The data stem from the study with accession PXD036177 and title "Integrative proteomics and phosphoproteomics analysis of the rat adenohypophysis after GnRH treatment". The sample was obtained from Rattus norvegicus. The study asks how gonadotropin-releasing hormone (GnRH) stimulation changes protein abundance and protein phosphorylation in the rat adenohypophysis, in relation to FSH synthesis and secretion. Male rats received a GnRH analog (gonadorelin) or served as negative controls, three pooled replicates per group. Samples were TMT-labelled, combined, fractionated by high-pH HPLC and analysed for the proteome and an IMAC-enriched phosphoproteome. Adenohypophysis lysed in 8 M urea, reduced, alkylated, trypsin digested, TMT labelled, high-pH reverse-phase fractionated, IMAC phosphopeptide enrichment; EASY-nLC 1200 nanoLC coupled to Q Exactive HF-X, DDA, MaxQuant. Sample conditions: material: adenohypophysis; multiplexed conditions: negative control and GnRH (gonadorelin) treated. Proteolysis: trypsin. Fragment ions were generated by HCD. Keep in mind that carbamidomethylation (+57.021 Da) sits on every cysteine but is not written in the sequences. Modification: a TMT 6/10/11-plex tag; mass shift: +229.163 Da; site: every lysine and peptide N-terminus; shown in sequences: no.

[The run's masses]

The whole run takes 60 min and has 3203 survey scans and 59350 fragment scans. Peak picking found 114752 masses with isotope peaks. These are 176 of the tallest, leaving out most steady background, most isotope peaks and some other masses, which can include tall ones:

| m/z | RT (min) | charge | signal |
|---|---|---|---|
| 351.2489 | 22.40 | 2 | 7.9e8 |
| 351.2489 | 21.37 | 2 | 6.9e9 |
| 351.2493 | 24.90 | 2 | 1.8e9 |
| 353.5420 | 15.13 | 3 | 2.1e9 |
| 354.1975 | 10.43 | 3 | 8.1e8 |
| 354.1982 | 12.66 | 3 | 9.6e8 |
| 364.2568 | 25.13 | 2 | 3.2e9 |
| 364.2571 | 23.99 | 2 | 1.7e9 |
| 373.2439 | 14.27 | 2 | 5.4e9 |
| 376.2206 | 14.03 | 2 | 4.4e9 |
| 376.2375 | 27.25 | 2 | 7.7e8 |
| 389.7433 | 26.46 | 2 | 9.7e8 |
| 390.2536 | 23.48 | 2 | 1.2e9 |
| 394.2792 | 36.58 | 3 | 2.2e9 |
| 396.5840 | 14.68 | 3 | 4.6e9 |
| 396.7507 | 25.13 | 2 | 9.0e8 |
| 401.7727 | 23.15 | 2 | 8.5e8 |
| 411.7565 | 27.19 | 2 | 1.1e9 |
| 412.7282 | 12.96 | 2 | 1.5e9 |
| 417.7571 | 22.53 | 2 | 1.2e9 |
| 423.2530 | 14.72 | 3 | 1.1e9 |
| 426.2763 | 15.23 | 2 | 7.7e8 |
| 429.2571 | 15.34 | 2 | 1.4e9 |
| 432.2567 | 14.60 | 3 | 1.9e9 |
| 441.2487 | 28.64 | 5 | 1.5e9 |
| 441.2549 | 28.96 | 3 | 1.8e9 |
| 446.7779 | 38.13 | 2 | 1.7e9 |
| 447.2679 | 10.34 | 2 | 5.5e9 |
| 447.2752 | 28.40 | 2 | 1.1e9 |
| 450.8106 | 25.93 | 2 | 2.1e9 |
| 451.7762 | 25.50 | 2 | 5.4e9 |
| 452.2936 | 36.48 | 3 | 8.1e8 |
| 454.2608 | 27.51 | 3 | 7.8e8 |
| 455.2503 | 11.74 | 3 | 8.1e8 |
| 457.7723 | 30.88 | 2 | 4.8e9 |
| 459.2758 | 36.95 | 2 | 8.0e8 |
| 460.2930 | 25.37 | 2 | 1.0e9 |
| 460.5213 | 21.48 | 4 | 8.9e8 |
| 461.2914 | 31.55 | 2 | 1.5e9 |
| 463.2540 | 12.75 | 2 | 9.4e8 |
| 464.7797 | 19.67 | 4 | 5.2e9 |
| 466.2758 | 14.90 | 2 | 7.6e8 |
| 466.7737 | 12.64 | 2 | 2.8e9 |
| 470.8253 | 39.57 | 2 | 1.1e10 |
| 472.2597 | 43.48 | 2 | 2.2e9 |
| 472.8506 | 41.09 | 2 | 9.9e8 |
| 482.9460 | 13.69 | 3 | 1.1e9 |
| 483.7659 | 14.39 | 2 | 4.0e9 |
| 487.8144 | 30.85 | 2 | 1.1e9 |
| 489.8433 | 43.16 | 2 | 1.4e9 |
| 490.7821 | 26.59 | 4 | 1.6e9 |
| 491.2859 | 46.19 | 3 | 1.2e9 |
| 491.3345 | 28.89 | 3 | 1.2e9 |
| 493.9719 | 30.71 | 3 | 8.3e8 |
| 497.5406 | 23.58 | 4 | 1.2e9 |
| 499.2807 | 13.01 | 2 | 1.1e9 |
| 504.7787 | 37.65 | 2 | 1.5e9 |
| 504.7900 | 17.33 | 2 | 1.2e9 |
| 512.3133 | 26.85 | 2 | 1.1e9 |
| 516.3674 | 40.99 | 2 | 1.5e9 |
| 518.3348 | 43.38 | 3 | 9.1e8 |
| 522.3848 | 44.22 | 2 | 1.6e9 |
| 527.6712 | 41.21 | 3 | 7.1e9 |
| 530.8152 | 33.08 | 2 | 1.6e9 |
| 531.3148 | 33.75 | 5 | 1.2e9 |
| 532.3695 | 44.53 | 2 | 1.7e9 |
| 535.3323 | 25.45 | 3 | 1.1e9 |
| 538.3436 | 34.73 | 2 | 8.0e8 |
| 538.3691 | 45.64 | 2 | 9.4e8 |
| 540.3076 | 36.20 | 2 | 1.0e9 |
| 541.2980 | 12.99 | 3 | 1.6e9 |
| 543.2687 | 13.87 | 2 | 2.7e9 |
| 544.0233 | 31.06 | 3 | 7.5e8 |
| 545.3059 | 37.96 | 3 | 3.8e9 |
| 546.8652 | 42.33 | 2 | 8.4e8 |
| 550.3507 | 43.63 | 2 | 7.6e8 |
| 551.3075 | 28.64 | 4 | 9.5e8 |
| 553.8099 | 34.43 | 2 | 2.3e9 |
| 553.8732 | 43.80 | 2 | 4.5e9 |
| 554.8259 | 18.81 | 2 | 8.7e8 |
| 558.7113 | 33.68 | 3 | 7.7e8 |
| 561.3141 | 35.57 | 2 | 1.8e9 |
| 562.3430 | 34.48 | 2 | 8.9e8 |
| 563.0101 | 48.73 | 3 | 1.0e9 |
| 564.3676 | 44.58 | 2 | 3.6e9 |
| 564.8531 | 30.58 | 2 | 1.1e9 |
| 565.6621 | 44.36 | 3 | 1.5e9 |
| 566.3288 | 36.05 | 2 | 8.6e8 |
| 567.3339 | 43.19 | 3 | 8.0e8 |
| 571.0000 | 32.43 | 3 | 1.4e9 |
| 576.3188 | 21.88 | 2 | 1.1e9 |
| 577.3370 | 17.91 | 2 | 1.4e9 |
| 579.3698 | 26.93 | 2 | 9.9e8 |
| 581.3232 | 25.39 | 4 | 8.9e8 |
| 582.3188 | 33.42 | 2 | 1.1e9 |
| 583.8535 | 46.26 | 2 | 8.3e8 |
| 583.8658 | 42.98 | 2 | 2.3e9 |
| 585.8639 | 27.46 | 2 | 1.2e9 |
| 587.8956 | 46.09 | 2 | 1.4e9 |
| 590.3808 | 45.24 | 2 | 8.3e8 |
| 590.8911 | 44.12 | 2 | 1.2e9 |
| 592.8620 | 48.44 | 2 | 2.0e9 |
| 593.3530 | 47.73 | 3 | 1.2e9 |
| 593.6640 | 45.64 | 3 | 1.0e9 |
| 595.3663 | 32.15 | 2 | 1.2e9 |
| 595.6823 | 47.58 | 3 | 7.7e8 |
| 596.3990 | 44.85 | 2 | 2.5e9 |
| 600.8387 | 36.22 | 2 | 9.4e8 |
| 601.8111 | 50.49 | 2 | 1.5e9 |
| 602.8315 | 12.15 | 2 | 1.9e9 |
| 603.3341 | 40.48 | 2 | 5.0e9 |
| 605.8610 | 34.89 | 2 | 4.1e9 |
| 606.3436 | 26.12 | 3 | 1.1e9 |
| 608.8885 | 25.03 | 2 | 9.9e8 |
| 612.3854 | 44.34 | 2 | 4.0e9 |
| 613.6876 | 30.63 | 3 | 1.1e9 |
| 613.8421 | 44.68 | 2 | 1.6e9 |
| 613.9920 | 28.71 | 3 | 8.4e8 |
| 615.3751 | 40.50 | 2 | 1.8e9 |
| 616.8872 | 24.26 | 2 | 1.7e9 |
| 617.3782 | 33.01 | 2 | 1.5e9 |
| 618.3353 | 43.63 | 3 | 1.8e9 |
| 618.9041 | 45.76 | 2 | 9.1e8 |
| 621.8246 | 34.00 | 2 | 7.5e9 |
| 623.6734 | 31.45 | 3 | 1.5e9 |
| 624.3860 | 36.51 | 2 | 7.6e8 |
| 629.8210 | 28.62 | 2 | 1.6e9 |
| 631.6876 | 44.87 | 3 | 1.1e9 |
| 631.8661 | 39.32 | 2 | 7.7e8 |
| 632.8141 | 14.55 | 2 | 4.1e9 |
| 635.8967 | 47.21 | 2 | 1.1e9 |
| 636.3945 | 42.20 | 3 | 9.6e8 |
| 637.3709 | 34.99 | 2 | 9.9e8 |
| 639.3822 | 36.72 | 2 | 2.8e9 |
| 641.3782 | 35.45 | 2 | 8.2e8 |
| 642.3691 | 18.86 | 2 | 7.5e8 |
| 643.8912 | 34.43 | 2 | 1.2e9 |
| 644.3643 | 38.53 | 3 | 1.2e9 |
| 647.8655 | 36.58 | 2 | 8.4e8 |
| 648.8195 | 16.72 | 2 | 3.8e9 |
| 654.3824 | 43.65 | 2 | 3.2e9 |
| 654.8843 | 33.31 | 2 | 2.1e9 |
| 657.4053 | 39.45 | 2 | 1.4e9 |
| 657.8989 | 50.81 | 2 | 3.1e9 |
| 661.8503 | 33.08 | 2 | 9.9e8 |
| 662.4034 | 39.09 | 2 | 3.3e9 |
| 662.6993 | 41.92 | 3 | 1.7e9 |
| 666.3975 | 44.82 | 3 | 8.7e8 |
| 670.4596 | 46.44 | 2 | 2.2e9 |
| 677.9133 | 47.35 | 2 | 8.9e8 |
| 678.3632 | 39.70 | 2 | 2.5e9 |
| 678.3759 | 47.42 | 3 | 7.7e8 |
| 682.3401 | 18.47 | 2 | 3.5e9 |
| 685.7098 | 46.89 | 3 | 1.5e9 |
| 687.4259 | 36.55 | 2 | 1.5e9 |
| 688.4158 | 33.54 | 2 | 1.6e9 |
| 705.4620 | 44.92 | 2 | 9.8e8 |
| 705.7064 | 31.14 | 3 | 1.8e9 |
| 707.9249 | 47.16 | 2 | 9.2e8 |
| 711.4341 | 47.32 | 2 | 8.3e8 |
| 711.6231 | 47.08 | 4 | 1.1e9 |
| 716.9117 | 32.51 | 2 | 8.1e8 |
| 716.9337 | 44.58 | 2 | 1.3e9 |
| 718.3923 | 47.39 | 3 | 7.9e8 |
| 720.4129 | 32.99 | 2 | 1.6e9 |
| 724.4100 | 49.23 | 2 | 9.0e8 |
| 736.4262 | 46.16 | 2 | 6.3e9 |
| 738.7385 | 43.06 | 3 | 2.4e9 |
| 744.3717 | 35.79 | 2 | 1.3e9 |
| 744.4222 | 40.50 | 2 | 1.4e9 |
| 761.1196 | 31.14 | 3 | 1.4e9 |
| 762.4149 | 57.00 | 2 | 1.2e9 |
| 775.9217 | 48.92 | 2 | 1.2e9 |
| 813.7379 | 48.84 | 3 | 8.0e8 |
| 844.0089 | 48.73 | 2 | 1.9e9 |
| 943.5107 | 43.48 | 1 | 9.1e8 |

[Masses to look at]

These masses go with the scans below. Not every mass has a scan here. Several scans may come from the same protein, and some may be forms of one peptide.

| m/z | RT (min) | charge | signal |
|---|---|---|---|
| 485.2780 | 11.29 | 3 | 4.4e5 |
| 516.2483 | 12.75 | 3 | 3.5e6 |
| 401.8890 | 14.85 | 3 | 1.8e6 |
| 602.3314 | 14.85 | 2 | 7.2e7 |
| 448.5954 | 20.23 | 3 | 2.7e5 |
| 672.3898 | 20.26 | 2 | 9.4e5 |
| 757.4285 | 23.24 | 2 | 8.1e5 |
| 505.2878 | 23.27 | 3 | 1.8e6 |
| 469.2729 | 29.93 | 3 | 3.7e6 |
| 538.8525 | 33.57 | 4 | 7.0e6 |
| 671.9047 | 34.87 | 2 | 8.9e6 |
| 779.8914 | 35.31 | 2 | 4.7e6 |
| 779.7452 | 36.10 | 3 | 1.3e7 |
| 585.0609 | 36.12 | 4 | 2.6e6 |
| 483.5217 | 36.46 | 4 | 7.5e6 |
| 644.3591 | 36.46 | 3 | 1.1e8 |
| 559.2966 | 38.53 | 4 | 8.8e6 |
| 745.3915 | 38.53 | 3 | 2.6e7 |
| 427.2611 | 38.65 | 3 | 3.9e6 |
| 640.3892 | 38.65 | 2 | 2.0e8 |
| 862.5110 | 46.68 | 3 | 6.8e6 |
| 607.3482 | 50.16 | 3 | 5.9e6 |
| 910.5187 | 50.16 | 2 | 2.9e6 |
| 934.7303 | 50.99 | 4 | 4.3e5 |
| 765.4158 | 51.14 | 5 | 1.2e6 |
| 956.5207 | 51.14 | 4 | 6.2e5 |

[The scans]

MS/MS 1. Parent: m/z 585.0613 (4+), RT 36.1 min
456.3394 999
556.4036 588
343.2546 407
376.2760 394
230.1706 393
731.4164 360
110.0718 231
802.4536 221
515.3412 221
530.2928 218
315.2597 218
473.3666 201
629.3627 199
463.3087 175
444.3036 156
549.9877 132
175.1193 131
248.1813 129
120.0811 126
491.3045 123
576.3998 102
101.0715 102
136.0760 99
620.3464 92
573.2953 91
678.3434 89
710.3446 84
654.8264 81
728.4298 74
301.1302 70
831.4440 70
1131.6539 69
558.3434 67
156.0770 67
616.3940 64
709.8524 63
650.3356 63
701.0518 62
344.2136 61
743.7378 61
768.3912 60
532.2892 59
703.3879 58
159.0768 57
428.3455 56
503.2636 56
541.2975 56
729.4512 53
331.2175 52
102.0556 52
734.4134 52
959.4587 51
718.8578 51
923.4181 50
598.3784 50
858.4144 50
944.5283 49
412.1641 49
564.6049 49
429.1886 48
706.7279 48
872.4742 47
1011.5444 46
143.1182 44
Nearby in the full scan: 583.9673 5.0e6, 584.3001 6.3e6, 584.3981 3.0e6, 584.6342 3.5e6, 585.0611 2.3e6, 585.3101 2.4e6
Annotation:
* 376.2760 = y1
* 491.3045 = y2
* 620.3464 = y3
* 573.2953 = y7^2
* 654.8264 = y8^2
* 718.8578 = y9^2
* 768.3912 = y10^2
* 331.2175 = b1
* 444.3036 = b2
* 515.3412 = b3
* 616.3940 = b4
* 731.4164 = b5
* 802.4536 = b6
* 703.3879 = y4-CH4SO
* 831.4440 = y5-CH4SO
* 944.5283 = y6-CH4SO
* 541.2975 = y7-CH4SO^2
* 709.8524 = y9-H2O^2
* 710.3446 = y9-NH3^2
* 598.3784 = b4-H2O
* 429.1886 = int(QYH)
* 101.0715 = imm Q
* 102.0556 = imm E
* 110.0718 = imm H
* 136.0760 = imm Y
* 230.1706 = whole tag
Best candidate: TLATDAVQYHLQM(ox)EDK
How sure: 0.99
Source protein: Fibronectin type III domain containing 3a (Fndc3a, A0A8I6AXU9)

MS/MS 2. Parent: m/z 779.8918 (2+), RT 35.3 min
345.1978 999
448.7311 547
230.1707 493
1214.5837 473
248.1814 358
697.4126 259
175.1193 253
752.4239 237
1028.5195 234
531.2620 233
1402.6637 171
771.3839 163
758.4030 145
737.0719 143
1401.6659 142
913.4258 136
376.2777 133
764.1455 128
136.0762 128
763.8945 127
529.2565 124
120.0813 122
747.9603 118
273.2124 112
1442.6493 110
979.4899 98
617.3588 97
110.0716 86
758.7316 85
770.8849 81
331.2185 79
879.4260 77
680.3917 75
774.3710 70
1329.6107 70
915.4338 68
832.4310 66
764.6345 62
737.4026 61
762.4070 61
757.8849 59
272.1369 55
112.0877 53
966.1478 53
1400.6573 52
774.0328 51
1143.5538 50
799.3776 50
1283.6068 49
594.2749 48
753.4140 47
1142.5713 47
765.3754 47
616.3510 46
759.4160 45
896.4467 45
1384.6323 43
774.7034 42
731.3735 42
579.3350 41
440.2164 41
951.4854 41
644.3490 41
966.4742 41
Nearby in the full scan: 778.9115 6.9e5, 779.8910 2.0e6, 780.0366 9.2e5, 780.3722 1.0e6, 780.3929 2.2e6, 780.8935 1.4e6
Annotation:
* 175.1193 = y1
* 915.4338 = y7
* 1028.5195 = y8
* 1143.5538 = y9
* 1214.5837 = y10
* 345.1978 = b1
* 531.2620 = b3
* 644.3490 = b4
* 731.3735 = b5
* 832.4310 = b6
* 979.4899 = b7
* 1142.5713 = b8
* 1384.6323 = b10
* 272.1369 = y2-NH3
* 616.3510 = a4
* 770.8849 = prec-H2O^2
* 771.3839 = prec-NH3^2
* 112.0877 = imm R-NH3
* 120.0813 = imm F
* 136.0762 = imm Y
* 230.1707 = whole tag
Best candidate: N(deam)ADLSTFYQNR
How sure: 0.99
Source protein: Mitochondrial import receptor subunit TOM70 (Tomm70, Q75Q39)

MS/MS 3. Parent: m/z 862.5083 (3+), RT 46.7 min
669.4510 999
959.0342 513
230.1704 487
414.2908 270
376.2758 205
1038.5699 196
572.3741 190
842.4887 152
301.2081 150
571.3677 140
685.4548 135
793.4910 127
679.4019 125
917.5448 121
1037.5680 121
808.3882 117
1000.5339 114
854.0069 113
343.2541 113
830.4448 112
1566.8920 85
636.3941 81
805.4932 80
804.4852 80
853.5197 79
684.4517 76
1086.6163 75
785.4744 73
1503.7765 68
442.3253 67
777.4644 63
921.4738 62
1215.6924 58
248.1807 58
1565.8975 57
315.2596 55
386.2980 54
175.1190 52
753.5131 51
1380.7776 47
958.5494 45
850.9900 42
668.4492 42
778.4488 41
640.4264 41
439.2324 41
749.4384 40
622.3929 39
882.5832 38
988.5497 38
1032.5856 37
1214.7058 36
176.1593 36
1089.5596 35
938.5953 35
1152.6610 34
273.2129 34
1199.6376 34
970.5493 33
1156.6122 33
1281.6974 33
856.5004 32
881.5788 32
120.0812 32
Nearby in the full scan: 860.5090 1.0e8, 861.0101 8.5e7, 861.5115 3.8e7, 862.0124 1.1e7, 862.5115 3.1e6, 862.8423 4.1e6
Annotation:
* 376.2758 = y1
* 669.4510 = y4
* 1032.5856 = y7
* 793.4910 = y10^2
* 988.5497 = y14^2
* 1086.6163 = y16^2
* 301.2081 = b1
* 414.2908 = b2
* 1000.5339 = b8
* 679.4019 = b9^2
* 777.4644 = b11^2
* 850.9900 = b12^2
* 959.0342 = b14^2
* 842.4887 = b12-NH3^2
* 273.2129 = a1
* 386.2980 = a2
* 856.5004 = prec-H2O^3
* 120.0812 = imm F
* 230.1704 = whole tag
Best candidate: ALPVSGMDKPVFTDPPVK
How sure: 0.99
Source protein: Peptidyl-prolyl cis-trans isomerase (Pin4, A6IQE1)

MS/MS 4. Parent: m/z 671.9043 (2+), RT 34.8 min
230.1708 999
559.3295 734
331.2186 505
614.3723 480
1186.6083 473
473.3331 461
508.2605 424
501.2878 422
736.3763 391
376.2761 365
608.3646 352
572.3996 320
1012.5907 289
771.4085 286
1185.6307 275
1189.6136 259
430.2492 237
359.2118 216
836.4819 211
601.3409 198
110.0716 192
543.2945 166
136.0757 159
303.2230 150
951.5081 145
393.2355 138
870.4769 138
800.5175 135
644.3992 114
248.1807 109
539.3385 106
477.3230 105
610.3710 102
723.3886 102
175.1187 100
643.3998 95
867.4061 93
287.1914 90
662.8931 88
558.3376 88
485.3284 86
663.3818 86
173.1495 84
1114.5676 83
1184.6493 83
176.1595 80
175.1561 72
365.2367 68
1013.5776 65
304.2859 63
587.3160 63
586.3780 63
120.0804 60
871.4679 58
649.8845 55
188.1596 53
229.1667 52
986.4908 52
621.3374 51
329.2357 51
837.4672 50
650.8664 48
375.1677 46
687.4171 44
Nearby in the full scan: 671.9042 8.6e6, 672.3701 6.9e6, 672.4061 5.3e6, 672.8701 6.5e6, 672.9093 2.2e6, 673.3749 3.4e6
Annotation:
* 376.2761 = y1
* 473.3331 = y2
* 572.3996 = y3
* 687.4171 = y4
* 800.5175 = y5
* 1012.5907 = y7
* 331.2186 = b1
* 543.2945 = b3
* 771.4085 = b5
* 870.4769 = b6
* 303.2230 = a1
* 662.8931 = prec-H2O^2
* 663.3818 = prec-NH3^2
* 230.1708 = whole tag
Best candidate: TPDLDVPK
How sure: 0.99
Source protein: WD repeat-containing protein 44 (Wdr44, Q9R037)
Further peaks fit a co-eluting peptide: YDIDMTK (2+, m/z 672.37): y2 477.3230, b2 508.2605, y3 608.3646, y4 723.3886, b4 736.3763, y5 836.4819, y6 951.5081

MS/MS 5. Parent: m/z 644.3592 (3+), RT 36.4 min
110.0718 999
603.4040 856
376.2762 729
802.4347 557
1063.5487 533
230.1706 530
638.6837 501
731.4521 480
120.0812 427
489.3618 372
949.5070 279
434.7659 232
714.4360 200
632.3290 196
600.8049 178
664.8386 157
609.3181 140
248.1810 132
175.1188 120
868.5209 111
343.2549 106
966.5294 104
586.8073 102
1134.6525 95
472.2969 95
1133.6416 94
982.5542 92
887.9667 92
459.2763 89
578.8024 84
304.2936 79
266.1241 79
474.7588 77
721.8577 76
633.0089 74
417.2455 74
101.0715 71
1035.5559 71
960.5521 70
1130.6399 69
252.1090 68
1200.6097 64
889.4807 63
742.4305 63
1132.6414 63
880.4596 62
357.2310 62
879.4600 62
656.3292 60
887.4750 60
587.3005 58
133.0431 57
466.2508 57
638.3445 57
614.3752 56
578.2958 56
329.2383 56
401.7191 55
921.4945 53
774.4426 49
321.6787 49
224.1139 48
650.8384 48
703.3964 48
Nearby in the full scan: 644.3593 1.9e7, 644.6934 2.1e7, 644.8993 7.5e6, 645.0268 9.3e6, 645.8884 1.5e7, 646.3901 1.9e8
Annotation:
* 376.2762 = y1
* 489.3618 = y2
* 603.4040 = y3
* 868.5209 = y5
* 434.7659 = y5^2
* 982.5542 = y6
* 343.2549 = b1
* 472.2969 = b2
* 632.3290 = b3
* 802.4347 = b5
* 949.5070 = b6
* 1063.5487 = b7
* 1200.6097 = b8
* 600.8049 = b8^2
* 664.8386 = b9^2
* 721.8577 = b10^2
* 714.4360 = y4-NH3
* 656.3292 = b9-NH3^2
* 774.4426 = a5
* 1035.5559 = a7
* 638.6837 = prec-NH3^3
* 224.1139 = int(NH-CO)
* 252.1090 = int(NH)
* 266.1241 = int(HQ)
* 101.0715 = imm Q
* 110.0718 = imm H
* 120.0812 = imm F
* 133.0431 = imm C(cam)
* 230.1706 = whole tag
Best candidate: LECVAFNHQNLK
How sure: 0.99
Source protein: Fibronectin type III domain containing 3a (Fndc3a, A0A8I6AXU9)

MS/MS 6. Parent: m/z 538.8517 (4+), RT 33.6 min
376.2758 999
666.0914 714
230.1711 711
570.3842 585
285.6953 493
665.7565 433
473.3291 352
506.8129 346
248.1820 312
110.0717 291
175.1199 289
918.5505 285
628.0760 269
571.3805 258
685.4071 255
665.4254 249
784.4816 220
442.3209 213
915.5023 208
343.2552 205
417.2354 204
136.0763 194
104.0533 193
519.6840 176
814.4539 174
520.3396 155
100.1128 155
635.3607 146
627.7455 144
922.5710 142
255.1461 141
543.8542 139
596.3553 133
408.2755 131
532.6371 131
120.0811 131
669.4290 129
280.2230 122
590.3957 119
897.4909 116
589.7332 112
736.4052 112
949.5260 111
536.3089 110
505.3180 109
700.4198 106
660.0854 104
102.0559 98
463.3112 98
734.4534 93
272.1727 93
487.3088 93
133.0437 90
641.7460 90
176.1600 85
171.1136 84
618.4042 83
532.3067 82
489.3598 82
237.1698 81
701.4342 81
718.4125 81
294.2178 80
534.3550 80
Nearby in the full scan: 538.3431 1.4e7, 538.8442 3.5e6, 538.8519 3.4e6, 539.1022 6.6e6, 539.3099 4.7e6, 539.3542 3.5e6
Annotation:
* 175.1199 = y1
* 272.1727 = y2
* 596.3553 = y5
* 590.3957 = y8^2
* 669.4290 = y10^2
* 294.2178 = b1^2
* 408.2755 = b3^2
* 487.3088 = b5^2
* 543.8542 = b6^2
* 519.6840 = b8^3
* 589.7332 = b10^3
* 627.7455 = b11^3
* 255.1461 = y2-NH3
* 534.3550 = prec-H2O^4
* 102.0559 = imm E
* 230.1711 = whole tag
* 628.0760 = b11^3 isotope
Best candidate: KVESALIKPINPR
How sure: 0.99
Source protein: Vitamin K-dependent protein S (Pros1, P53813)

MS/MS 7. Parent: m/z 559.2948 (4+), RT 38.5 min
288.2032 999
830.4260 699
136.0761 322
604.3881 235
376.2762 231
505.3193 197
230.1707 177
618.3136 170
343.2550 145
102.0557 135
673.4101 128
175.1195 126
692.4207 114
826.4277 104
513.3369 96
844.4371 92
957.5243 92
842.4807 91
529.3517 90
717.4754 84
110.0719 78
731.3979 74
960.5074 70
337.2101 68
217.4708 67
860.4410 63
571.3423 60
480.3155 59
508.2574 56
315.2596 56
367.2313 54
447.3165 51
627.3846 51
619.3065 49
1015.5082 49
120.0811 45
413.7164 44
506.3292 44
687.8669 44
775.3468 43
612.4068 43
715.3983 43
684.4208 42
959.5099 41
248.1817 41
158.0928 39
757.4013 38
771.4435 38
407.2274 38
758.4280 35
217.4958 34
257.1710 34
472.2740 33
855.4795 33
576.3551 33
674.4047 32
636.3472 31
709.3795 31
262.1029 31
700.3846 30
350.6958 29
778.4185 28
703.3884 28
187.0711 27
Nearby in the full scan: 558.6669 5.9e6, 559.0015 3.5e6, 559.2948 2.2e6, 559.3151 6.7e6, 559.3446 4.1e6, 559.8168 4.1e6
Annotation:
* 376.2762 = y1
* 513.3369 = y2
* 257.1710 = y2^2
* 612.4068 = y3
* 687.8669 = y10^2
* 618.3136 = b3
* 731.3979 = b4
* 860.4410 = b5
* 102.0557 = imm E
* 110.0719 = imm H
* 136.0761 = imm Y
* 230.1707 = whole tag
Best candidate: CIDLEPDNATTYVHK
How sure: 0.90
Source protein: Mitochondrial import receptor subunit TOM70 (Tomm70, Q75Q39)
Further peaks fit a co-eluting peptide: NAGVEGSLIVEK (3+, m/z 558.67): b3 472.2740, y2 505.3193, b4 571.3423, y3 604.3881, b5 700.3846, y4 717.4754, b6 757.4013, b7 844.4371, b8 957.5243

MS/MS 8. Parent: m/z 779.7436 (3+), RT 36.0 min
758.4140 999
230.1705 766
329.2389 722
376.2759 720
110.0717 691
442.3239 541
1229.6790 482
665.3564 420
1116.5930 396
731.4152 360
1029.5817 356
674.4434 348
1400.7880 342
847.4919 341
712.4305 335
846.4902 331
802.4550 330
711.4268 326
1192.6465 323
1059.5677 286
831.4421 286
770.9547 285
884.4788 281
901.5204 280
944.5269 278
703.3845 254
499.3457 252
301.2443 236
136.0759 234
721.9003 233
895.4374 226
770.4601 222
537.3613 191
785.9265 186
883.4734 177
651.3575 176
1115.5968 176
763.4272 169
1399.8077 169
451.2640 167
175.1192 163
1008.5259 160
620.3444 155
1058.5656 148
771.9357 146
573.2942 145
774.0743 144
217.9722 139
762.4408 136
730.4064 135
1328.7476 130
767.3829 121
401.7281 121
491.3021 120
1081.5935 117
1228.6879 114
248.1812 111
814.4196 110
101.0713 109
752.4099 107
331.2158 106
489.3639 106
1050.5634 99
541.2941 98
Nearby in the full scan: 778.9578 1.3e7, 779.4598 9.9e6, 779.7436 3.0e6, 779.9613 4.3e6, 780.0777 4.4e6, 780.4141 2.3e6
Same neutral mass as scan 1, in a different charge state and at about the same time. The peaks in common include that scan's b1, b5, b6, y1, y2, y3 and y7^2.
Annotation:
* 376.2759 = y1
* 491.3021 = y2
* 620.3444 = y3
* 767.3829 = y4
* 895.4374 = y5
* 1008.5259 = y6
* 573.2942 = y7^2
* 331.2158 = b1
* 731.4152 = b5
* 802.4550 = b6
* 901.5204 = b7
* 1029.5817 = b8
* 1192.6465 = b9
* 665.3564 = b10^2
* 721.9003 = b11^2
* 785.9265 = b12^2
* 703.3845 = y4-CH4SO
* 831.4421 = y5-CH4SO
* 944.5269 = y6-CH4SO
* 1081.5935 = y7-CH4SO
* 541.2941 = y7-CH4SO^2
* 758.4140 = prec-CH4SO^3
* 774.0743 = prec-NH3^3
* 101.0713 = imm Q
* 110.0717 = imm H
* 136.0759 = imm Y
* 230.1705 = whole tag
Best candidate: TLATDAVQYHLQM(ox)EDK
How sure: 0.99
Source protein: Fibronectin type III domain containing 3a (Fndc3a, A0A8I6AXU9)
Further peaks fit a co-eluting peptide: VLGPDGDANLK (2+, m/z 778.96): b2 442.3239, y2 489.3639, b3 499.3457, y4 674.4434, b5 711.4268, y6 846.4902, b7 883.4734, y8 1058.5656, y9 1115.5968

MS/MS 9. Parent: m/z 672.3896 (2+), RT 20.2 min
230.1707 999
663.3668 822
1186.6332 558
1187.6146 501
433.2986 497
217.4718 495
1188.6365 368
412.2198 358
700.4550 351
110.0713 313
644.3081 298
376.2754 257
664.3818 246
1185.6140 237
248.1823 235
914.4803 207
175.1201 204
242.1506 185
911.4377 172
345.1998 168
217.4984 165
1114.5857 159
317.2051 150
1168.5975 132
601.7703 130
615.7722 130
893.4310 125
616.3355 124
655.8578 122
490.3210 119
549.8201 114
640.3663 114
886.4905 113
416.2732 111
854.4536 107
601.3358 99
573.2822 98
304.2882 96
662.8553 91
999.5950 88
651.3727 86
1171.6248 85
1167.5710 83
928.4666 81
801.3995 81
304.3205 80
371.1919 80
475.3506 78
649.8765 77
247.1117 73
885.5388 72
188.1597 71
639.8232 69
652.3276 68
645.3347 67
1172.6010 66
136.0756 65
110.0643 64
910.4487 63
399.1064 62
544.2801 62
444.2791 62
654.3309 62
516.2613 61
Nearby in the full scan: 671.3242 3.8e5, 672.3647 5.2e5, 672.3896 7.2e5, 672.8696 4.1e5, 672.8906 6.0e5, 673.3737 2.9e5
Annotation:
* 376.2754 = y1
* 490.3210 = y2
* 700.4550 = y4
* 885.5388 = y7
* 999.5950 = y8
* 345.1998 = b1
* 516.2613 = b3
* 573.2822 = b4
* 644.3081 = b5
* 854.4536 = b7
* 317.2051 = a1
* 230.1707 = whole tag
Best candidate: DNGGAPINK
How sure: 0.99
Source protein: Fibronectin type III domain containing 3a (Fndc3a, A0A8I6AXU9)

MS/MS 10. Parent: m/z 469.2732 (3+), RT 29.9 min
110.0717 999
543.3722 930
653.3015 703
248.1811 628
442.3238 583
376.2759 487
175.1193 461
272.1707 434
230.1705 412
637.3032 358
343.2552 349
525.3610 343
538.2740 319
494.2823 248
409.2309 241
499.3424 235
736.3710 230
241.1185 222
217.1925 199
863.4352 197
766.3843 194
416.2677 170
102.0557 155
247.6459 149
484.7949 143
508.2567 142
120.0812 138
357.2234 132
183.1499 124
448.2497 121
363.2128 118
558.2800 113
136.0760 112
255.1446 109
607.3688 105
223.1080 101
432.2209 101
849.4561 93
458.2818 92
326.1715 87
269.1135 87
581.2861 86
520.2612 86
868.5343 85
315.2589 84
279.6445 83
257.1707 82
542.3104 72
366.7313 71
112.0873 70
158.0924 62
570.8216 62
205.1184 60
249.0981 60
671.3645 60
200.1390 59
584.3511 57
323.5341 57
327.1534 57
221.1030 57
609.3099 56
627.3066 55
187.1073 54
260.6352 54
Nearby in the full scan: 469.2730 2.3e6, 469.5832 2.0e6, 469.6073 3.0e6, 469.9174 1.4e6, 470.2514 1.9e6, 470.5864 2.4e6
Annotation:
* 175.1193 = y1
* 272.1707 = y2
* 409.2309 = y3
* 205.1184 = y3^2
* 538.2740 = y4
* 653.3015 = y5
* 327.1534 = y5^2
* 766.3843 = y6
* 863.4352 = y7
* 432.2209 = y7^2
* 343.2552 = b1
* 442.3238 = b2
* 543.3722 = b3
* 868.5343 = b6
* 158.0924 = y1-NH3
* 255.1446 = y2-NH3
* 520.2612 = y4-H2O
* 260.6352 = y4-H2O^2
* 525.3610 = b3-H2O
* 315.2589 = a1
* 326.1715 = int(PLD)
* 102.0557 = imm E
* 110.0717 = imm H
* 112.0873 = imm R-NH3
* 230.1705 = whole tag
Best candidate: IVTPLDEHPR
How sure: 0.99
Source protein: SH3 domain containing 19 (Sh3d19, A0A8I6A086)
Further peaks fit a co-eluting peptide: YDEVLHM(ox)VR (3+, m/z 469.58): y4 558.2800, b3 637.3032, y5 671.3645, b4 736.3710, b5 849.4561

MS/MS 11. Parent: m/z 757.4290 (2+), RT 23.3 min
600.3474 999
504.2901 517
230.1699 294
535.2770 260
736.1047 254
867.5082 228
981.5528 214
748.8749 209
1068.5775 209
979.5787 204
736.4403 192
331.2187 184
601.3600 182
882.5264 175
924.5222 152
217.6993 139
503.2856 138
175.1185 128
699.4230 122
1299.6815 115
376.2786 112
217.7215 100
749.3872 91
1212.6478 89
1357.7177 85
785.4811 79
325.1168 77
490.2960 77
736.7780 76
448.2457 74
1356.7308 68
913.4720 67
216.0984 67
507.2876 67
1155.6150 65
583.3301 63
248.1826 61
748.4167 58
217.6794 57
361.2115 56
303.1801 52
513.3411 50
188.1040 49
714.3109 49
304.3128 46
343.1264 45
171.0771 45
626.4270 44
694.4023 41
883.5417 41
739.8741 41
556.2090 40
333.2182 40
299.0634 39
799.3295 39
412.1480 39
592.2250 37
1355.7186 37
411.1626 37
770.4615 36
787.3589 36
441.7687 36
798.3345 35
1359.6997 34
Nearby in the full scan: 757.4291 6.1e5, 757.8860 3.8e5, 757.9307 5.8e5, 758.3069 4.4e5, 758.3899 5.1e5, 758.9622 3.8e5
Annotation:
* 376.2786 = y1
* 785.4811 = y5
* 882.5264 = y6
* 441.7687 = y6^2
* 979.5787 = y7
* 490.2960 = y7^2
* 361.2115 = b1
* 448.2457 = b2
* 535.2770 = b3
* 913.4720 = b7
* 333.2182 = a1
* 507.2876 = a3
* 748.4167 = prec-H2O^2
* 230.1699 = whole tag
Best candidate: MSSPPPSPQK
How sure: 0.99
Source protein: Fibronectin type III domain containing 3a (Fndc3a, A0A8I6AXU9)

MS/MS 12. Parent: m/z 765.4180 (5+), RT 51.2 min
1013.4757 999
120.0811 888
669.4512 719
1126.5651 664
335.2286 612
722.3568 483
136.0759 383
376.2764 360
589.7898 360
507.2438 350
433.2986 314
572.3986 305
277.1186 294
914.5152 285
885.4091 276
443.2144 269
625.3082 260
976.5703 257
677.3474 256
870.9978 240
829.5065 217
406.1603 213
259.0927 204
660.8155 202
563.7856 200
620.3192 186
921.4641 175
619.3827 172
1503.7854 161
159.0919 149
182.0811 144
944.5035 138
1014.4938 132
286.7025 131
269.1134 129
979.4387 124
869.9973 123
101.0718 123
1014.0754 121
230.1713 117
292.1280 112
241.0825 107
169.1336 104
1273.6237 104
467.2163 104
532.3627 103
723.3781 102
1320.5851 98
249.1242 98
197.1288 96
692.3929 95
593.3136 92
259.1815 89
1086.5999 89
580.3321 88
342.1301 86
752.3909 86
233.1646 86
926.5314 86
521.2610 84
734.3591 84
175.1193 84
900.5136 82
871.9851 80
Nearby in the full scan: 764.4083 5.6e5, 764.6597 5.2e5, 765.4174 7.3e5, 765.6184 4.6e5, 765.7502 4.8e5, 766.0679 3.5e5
Relative to scan 3, this peptide measures about 1237.55 Da heavier. Recurring here: that scan's y1, y4 and y16^2.
Annotation:
* 376.2764 = y1
* 572.3986 = y3
* 286.7025 = y3^2
* 669.4512 = y4
* 335.2286 = y4^2
* 692.3929 = y15^3
* 1086.5999 = y16^2
* 521.2610 = b3
* 677.3474 = b5
* 921.4641 = b7
* 101.0718 = imm Q
* 120.0811 = imm F
* 230.1713 = whole tag
Best candidate: GSM(ox)VGPFQEAAFALPVSGMDKPVFTDPPVK
How sure: 0.90
Source protein: Peptidyl-prolyl cis-trans isomerase (Pin4, A6IQE1)

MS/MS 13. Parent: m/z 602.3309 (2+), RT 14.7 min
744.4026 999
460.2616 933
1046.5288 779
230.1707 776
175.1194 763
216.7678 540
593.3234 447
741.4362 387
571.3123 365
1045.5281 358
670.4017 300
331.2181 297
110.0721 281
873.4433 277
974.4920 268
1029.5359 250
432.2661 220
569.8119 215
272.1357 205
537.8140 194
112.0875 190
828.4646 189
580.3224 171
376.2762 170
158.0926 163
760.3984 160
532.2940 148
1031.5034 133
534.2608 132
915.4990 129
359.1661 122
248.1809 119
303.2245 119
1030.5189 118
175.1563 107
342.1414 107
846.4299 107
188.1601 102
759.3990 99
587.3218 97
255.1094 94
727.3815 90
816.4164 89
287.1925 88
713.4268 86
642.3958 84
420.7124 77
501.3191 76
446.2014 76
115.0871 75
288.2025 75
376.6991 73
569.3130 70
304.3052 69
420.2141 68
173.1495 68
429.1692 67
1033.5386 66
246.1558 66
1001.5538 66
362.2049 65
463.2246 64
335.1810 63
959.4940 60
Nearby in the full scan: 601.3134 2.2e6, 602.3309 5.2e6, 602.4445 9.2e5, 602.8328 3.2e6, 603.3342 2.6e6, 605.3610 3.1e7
Annotation:
* 175.1194 = y1
* 463.2246 = y4
* 534.2608 = y5
* 744.4026 = y7
* 873.4433 = y8
* 331.2181 = b1
* 460.2616 = b2
* 670.4017 = b4
* 741.4362 = b5
* 828.4646 = b6
* 915.4990 = b7
* 1029.5359 = b8
* 158.0926 = y1-NH3
* 272.1357 = y2-NH3
* 359.1661 = y3-NH3
* 446.2014 = y4-NH3
* 727.3815 = y7-NH3
* 303.2245 = a1
* 432.2661 = a2
* 1001.5538 = a8
* 593.3234 = prec-H2O^2
* 112.0875 = imm R-NH3
* 230.1707 = whole tag
Best candidate: TEPLASSNR
How sure: 0.99
Source protein: Fibronectin type III domain containing 3a (Fndc3a, A0A8I6AXU9)

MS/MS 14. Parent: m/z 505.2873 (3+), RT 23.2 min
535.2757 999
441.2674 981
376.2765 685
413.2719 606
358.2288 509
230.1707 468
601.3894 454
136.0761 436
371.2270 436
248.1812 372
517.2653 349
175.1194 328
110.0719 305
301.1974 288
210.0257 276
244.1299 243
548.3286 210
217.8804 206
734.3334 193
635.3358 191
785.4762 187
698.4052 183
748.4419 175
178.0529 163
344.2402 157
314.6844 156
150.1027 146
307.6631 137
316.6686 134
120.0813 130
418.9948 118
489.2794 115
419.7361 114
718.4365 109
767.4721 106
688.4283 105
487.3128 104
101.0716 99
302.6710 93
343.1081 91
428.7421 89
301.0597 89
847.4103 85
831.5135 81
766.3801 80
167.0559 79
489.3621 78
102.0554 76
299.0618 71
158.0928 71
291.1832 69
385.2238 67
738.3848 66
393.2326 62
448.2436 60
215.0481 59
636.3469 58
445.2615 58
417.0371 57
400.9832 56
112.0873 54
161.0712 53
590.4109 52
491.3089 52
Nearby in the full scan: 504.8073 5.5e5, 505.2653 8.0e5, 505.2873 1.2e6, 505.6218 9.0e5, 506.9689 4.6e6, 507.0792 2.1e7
The same neutral mass as scan 11, at another charge and at about the same time. Shared peaks include that scan's b2, b3, y1 and y5.
Annotation:
* 376.2765 = y1
* 601.3894 = y3
* 301.1974 = y3^2
* 785.4762 = y5
* 448.2436 = b2
* 535.2757 = b3
* 487.3128 = y2-NH3
* 517.2653 = b3-H2O
* 101.0716 = imm Q
* 230.1707 = whole tag
Best candidate: MSSPPPSPQK
How sure: 0.99
Source protein: Fibronectin type III domain containing 3a (Fndc3a, A0A8I6AXU9)

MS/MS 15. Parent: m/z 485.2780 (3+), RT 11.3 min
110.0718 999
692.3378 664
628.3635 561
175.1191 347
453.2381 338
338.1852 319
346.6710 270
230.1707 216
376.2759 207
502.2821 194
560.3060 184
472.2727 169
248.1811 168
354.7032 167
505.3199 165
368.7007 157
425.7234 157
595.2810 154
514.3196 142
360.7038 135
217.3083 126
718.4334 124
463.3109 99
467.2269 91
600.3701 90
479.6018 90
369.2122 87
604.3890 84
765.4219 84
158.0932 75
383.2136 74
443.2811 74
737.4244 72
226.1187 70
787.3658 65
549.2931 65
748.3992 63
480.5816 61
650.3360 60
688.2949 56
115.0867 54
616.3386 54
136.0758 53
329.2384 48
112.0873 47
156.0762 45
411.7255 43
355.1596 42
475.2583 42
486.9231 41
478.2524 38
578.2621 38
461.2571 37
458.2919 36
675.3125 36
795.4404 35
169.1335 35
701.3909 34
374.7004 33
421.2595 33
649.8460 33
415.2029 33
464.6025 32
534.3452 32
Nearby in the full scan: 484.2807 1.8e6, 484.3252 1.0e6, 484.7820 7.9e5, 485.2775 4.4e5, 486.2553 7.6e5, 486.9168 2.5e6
Annotation:
* 376.2759 = y1
* 505.3199 = y2
* 604.3890 = y3
* 718.4334 = y4
* 502.2821 = b3
* 368.7007 = b5^2
* 425.7234 = b6^2
* 475.2583 = b7^2
* 560.3060 = y8-H2O^2
* 479.6018 = prec-NH3^3
* 110.0718 = imm H
* 230.1707 = whole tag
Best candidate: SQGPHNVEK
How sure: 0.99
Source protein: KAT8 regulatory NSL complex subunit 2 (Kansl2, Q6AY70)

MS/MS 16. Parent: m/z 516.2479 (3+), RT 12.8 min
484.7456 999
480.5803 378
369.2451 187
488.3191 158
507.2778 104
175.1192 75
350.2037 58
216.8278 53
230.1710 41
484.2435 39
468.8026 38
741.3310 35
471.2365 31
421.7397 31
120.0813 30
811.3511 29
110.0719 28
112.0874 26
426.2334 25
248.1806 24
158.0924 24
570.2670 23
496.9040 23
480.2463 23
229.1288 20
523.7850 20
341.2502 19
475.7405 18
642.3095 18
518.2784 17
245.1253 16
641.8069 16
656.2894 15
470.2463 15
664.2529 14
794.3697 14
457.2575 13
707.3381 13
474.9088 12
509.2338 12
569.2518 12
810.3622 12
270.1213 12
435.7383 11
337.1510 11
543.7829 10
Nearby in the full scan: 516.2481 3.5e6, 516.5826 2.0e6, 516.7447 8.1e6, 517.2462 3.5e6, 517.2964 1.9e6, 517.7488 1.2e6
Annotation: none
Best candidate: unidentified

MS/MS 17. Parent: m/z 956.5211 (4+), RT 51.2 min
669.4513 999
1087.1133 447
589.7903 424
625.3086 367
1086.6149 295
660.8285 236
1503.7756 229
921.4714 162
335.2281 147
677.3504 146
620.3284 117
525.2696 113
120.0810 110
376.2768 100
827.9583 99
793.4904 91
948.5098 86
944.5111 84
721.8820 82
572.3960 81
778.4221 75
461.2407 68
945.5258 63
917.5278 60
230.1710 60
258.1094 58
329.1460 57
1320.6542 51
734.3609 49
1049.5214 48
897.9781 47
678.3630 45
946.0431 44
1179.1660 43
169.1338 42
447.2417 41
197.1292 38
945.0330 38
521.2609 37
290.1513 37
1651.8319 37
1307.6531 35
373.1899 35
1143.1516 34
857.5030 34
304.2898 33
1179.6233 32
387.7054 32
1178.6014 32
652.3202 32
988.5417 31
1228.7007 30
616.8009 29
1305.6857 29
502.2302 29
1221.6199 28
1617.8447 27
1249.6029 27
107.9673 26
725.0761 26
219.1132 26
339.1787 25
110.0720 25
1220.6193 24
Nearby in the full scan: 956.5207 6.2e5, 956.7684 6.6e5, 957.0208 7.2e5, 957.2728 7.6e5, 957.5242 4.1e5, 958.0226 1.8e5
The same neutral mass as scan 12, in a different charge state and at about the same time. Recurring here: scan 12's b3, b5, b7, y1, y3, y4, y4^2 and y16^2.
Annotation:
* 376.2768 = y1
* 572.3960 = y3
* 669.4513 = y4
* 335.2281 = y4^2
* 1228.7007 = y9
* 793.4904 = y10^2
* 945.0330 = y13^2
* 988.5417 = y14^2
* 1086.6149 = y16^2
* 1143.1516 = y17^2
* 1179.6233 = y29^3
* 521.2609 = b3
* 620.3284 = b4
* 677.3504 = b5
* 921.4714 = b7
* 1049.5214 = b8
* 1249.6029 = b10
* 1320.6542 = b11
* 1651.8319 = b14
* 1221.6199 = a10
* 169.1338 = int(PV-CO)
* 197.1292 = int(PV)
* 219.1132 = int(AF)
* 258.1094 = int(QE)
* 290.1513 = int(AAF)
* 329.1460 = int(QEA)
* 373.1899 = int(PFQ)
* 502.2302 = int(PFQE)
* 120.0810 = imm F
* 230.1710 = whole tag
* 1087.1133 = y16^2 isotope
Best candidate: GSM(ox)VGPFQEAAFALPVSGMDKPVFTDPPVK
How sure: 0.99
Source protein: Peptidyl-prolyl cis-trans isomerase (Pin4, A6IQE1)

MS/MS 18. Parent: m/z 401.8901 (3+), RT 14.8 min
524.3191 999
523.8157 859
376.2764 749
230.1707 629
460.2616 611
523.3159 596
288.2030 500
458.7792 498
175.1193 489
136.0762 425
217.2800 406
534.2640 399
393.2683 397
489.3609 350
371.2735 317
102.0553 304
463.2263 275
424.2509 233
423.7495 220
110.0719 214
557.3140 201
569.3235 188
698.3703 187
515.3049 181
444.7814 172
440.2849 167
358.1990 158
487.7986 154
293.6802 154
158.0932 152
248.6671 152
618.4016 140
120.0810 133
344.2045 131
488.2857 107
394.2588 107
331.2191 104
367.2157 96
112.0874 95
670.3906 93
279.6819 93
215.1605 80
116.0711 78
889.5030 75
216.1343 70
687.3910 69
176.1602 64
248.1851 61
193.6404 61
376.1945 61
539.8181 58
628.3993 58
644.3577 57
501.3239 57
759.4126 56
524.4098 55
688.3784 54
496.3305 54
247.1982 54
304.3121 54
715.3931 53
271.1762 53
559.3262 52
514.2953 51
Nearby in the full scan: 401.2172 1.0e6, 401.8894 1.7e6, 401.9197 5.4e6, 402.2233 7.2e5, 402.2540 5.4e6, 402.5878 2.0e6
The same neutral mass as scan 13, in a different charge state and at about the same time. Recurring here: that scan's b1, b2, y1, y4 and y5.
Annotation:
* 175.1193 = y1
* 376.1945 = y3
* 463.2263 = y4
* 534.2640 = y5
* 331.2191 = b1
* 460.2616 = b2
* 557.3140 = b3
* 158.0932 = y1-NH3
* 102.0553 = imm E
* 112.0874 = imm R-NH3
* 230.1707 = whole tag
Best candidate: TEPLASSNR
How sure: 0.99
Source protein: Fibronectin type III domain containing 3a (Fndc3a, A0A8I6AXU9)

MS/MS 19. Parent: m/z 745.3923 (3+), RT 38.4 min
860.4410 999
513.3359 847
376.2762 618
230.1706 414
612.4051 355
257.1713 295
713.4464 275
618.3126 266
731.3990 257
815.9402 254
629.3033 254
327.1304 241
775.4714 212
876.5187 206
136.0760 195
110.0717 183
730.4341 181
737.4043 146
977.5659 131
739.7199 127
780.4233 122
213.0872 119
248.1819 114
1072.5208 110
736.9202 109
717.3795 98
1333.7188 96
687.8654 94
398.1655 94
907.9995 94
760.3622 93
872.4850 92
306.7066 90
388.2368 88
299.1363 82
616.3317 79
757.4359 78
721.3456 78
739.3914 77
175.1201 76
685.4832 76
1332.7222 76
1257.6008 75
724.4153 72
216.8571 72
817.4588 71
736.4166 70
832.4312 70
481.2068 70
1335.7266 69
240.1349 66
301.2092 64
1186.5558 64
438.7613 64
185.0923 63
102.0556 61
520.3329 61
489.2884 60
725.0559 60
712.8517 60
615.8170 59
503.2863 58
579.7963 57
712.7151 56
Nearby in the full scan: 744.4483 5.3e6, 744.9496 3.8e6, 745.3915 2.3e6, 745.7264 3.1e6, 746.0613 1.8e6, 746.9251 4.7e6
The same neutral mass as scan 7, in a different charge state and at about the same time. Recurring here: that scan's b3, b4, b5, y1, y2, y2^2, y3 and y10^2.
Annotation:
* 376.2762 = y1
* 513.3359 = y2
* 257.1713 = y2^2
* 612.4051 = y3
* 306.7066 = y3^2
* 775.4714 = y4
* 388.2368 = y4^2
* 876.5187 = y5
* 438.7613 = y5^2
* 977.5659 = y6
* 489.2884 = y6^2
* 687.8654 = y10^2
* 503.2863 = b2
* 618.3126 = b3
* 731.3990 = b4
* 860.4410 = b5
* 1072.5208 = b7
* 1186.5558 = b8
* 1257.6008 = b9
* 739.3914 = prec-H2O^3
* 739.7199 = prec-NH3^3
* 185.0923 = int(PD-CO)
* 213.0872 = int(PD)
* 327.1304 = int(PDN)
* 398.1655 = int(PDNA)
* 102.0556 = imm E
* 110.0717 = imm H
* 136.0760 = imm Y
* 230.1706 = whole tag
Best candidate: CIDLEPDNATTYVHK
How sure: 0.99
Source protein: Mitochondrial import receptor subunit TOM70 (Tomm70, Q75Q39)

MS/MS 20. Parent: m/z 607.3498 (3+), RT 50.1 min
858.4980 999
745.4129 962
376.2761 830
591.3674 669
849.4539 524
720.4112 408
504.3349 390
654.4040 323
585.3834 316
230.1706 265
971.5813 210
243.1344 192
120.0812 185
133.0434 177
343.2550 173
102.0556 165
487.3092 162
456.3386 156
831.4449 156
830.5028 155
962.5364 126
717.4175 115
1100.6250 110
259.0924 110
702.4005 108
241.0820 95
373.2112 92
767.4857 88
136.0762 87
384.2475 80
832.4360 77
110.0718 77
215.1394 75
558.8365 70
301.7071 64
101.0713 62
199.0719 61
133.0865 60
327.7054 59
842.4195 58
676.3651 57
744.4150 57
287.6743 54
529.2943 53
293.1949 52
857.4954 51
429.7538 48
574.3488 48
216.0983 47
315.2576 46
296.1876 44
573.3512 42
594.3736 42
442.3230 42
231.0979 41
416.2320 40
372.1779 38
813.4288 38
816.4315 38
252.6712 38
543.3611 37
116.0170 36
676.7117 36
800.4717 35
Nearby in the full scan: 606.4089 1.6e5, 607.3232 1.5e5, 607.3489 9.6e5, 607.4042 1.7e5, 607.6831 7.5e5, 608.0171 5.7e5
Annotation:
* 376.2761 = y1
* 504.3349 = y2
* 252.6712 = y2^2
* 591.3674 = y3
* 296.1876 = y3^2
* 720.4112 = y4
* 849.4539 = y5
* 962.5364 = y6
* 343.2550 = b1
* 456.3386 = b2
* 585.3834 = b3
* 745.4129 = b4
* 858.4980 = b5
* 971.5813 = b6
* 1100.6250 = b7
* 487.3092 = y2-NH3
* 573.3512 = y3-H2O
* 287.6743 = y3-NH3^2
* 702.4005 = y4-H2O
* 831.4449 = y5-H2O
* 315.2576 = a1
* 717.4175 = a4
* 830.5028 = a5
* 215.1394 = int(IE-CO)
* 216.0983 = int(SQ)
* 231.0979 = int(EE-CO)
* 241.0820 = int(EE-H2O)
* 243.1344 = int(IE)
* 259.0924 = int(EE)
* 372.1779 = int(IEE)
* 101.0713 = imm Q
* 102.0556 = imm E
* 133.0434 = imm C(cam)
* 230.1706 = whole tag
Best candidate: IIECIIEESQK
How sure: 0.99
Source protein: WD repeat-containing protein 44 (Wdr44, Q9R037)

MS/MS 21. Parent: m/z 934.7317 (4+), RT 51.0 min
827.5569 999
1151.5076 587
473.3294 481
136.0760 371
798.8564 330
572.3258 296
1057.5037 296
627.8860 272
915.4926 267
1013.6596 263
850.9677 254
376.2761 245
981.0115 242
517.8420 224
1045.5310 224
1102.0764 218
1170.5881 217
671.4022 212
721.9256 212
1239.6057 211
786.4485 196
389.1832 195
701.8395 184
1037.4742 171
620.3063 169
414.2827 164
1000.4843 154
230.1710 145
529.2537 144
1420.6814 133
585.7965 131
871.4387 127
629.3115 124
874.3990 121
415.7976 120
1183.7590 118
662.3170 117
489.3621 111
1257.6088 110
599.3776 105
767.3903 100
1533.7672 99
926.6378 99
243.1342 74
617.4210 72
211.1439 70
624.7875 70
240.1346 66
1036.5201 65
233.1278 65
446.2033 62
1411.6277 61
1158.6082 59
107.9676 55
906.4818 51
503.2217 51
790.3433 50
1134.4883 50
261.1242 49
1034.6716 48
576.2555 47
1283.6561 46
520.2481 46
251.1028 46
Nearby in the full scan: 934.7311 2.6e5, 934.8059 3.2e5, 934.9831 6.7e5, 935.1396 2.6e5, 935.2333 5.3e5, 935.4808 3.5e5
Annotation:
* 376.2761 = y1
* 473.3294 = y2
* 415.7976 = y3^2
* 1034.6716 = y5
* 517.8420 = y5^2
* 599.3776 = y6^2
* 627.8860 = y7^2
* 671.4022 = y8^2
* 721.9256 = y9^2
* 786.4485 = y10^2
* 850.9677 = y11^2
* 915.4926 = y12^2
* 981.0115 = y13^2
* 1045.5310 = y14^2
* 1102.0764 = y15^2
* 1158.6082 = y16^2
* 1283.6561 = y18^2
* 572.3258 = b4
* 871.4387 = b7
* 1000.4843 = b8
* 1057.5037 = b9
* 1170.5881 = b10
* 1257.6088 = b11
* 1420.6814 = b12
* 1533.7672 = b13
* 906.4818 = y12-H2O^2
* 1036.5201 = y14-H2O^2
* 1239.6057 = b11-H2O
* 243.1342 = int(LE)
* 251.1028 = int(SY)
* 503.2217 = int(LEME)
* 136.0760 = imm Y
* 230.1710 = whole tag
Best candidate: PSGTPSDEGISYILEMEEETSGYGFKPK
How sure: 0.99
Source protein: Fibronectin type III domain containing 3a (Fndc3a, A0A8I6AXU9)

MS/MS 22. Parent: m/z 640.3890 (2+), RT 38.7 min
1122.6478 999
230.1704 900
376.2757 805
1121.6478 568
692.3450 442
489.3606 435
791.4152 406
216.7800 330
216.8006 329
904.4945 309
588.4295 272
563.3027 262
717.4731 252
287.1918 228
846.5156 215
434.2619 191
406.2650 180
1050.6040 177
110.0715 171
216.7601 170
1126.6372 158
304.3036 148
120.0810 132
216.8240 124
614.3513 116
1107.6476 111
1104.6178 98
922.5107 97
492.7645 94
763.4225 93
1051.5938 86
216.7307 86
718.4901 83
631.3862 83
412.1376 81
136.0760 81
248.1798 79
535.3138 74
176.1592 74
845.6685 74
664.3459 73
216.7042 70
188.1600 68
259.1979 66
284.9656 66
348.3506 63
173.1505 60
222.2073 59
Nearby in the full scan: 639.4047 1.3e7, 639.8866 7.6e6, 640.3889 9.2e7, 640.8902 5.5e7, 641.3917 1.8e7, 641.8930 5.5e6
Annotation:
* 376.2757 = y1
* 489.3606 = y2
* 588.4295 = y3
* 717.4731 = y4
* 846.5156 = y5
* 287.1918 = b1
* 434.2619 = b2
* 563.3027 = b3
* 692.3450 = b4
* 791.4152 = b5
* 904.4945 = b6
* 259.1979 = a1
* 406.2650 = a2
* 535.3138 = a3
* 763.4225 = a5
* 631.3862 = prec-H2O^2
* 120.0810 = imm F
* 230.1704 = whole tag
Best candidate: GFEEVIK
How sure: 0.99
Source protein: Mitochondrial import receptor subunit TOM70 (Tomm70, Q75Q39)

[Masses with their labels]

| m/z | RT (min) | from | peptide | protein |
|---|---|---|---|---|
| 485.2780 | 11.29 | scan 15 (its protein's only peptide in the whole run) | SQGPHNVEK | Kansl2 (rests on one peptide) |
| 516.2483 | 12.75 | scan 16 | unknown | - |
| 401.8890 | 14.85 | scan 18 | TEPLASSNR | Fndc3a |
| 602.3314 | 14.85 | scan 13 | TEPLASSNR | Fndc3a |
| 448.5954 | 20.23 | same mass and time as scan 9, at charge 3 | DNGGAPINK | Fndc3a |
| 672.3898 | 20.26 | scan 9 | DNGGAPINK | Fndc3a |
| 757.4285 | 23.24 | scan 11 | MSSPPPSPQK | Fndc3a |
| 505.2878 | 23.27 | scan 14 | MSSPPPSPQK | Fndc3a |
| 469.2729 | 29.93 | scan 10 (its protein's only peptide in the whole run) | IVTPLDEHPR | Sh3d19 (rests on one peptide) |
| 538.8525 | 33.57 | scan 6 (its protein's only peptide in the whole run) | KVESALIKPINPR | Pros1 (rests on one peptide) |
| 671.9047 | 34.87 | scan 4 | TPDLDVPK | Wdr44 |
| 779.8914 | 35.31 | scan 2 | N(deam)ADLSTFYQNR | Tomm70 |
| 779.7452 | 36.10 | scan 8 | TLATDAVQYHLQM(ox)EDK | Fndc3a |
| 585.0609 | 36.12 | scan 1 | TLATDAVQYHLQM(ox)EDK | Fndc3a |
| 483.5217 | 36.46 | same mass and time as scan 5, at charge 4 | LECVAFNHQNLK | Fndc3a |
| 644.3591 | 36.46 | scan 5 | LECVAFNHQNLK | Fndc3a |
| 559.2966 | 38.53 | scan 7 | CIDLEPDNATTYVHK | Tomm70 |
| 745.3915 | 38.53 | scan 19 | CIDLEPDNATTYVHK | Tomm70 |
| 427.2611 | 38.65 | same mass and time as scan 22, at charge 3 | GFEEVIK | Tomm70 |
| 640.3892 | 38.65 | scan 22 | GFEEVIK | Tomm70 |
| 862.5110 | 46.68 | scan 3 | ALPVSGMDKPVFTDPPVK | Pin4 |
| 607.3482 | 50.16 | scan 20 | IIECIIEESQK | Wdr44 |
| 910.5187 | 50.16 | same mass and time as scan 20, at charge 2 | IIECIIEESQK | Wdr44 |
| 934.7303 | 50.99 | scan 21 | PSGTPSDEGISYILEMEEETSGYGFKPK | Fndc3a |
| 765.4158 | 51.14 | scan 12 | GSM(ox)VGPFQEAAFALPVSGMDKPVFTDPPVK | Pin4 |
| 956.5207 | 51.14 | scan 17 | GSM(ox)VGPFQEAAFALPVSGMDKPVFTDPPVK | Pin4 |

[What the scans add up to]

- Scans 1, 5, 8, 9, 11, 13, 14, 18 and 21: 6 peptides of Fibronectin type III domain containing 3a (Fndc3a, A0A8I6AXU9). These scans cover residues 221-230, 510-537, 610-618, 977-988, 998-1013 and 1168-1176 of its 1218 residues.
- Scans 2, 7, 19 and 22: 3 peptides of Mitochondrial import receptor subunit TOM70 (Tomm70, Q75Q39). These scans cover residues 151-161, 466-472 and 504-518 of its 610 residues.
- Scans 3, 12 and 17: 2 peptides of Peptidyl-prolyl cis-trans isomerase (Pin4, A6IQE1). These scans cover residues 88-117 of its 131 residues.
- Scans 4 and 20: 2 peptides of WD repeat-containing protein 44 (Wdr44, Q9R037). These scans cover residues 53-63 and 263-270 of its 908 residues.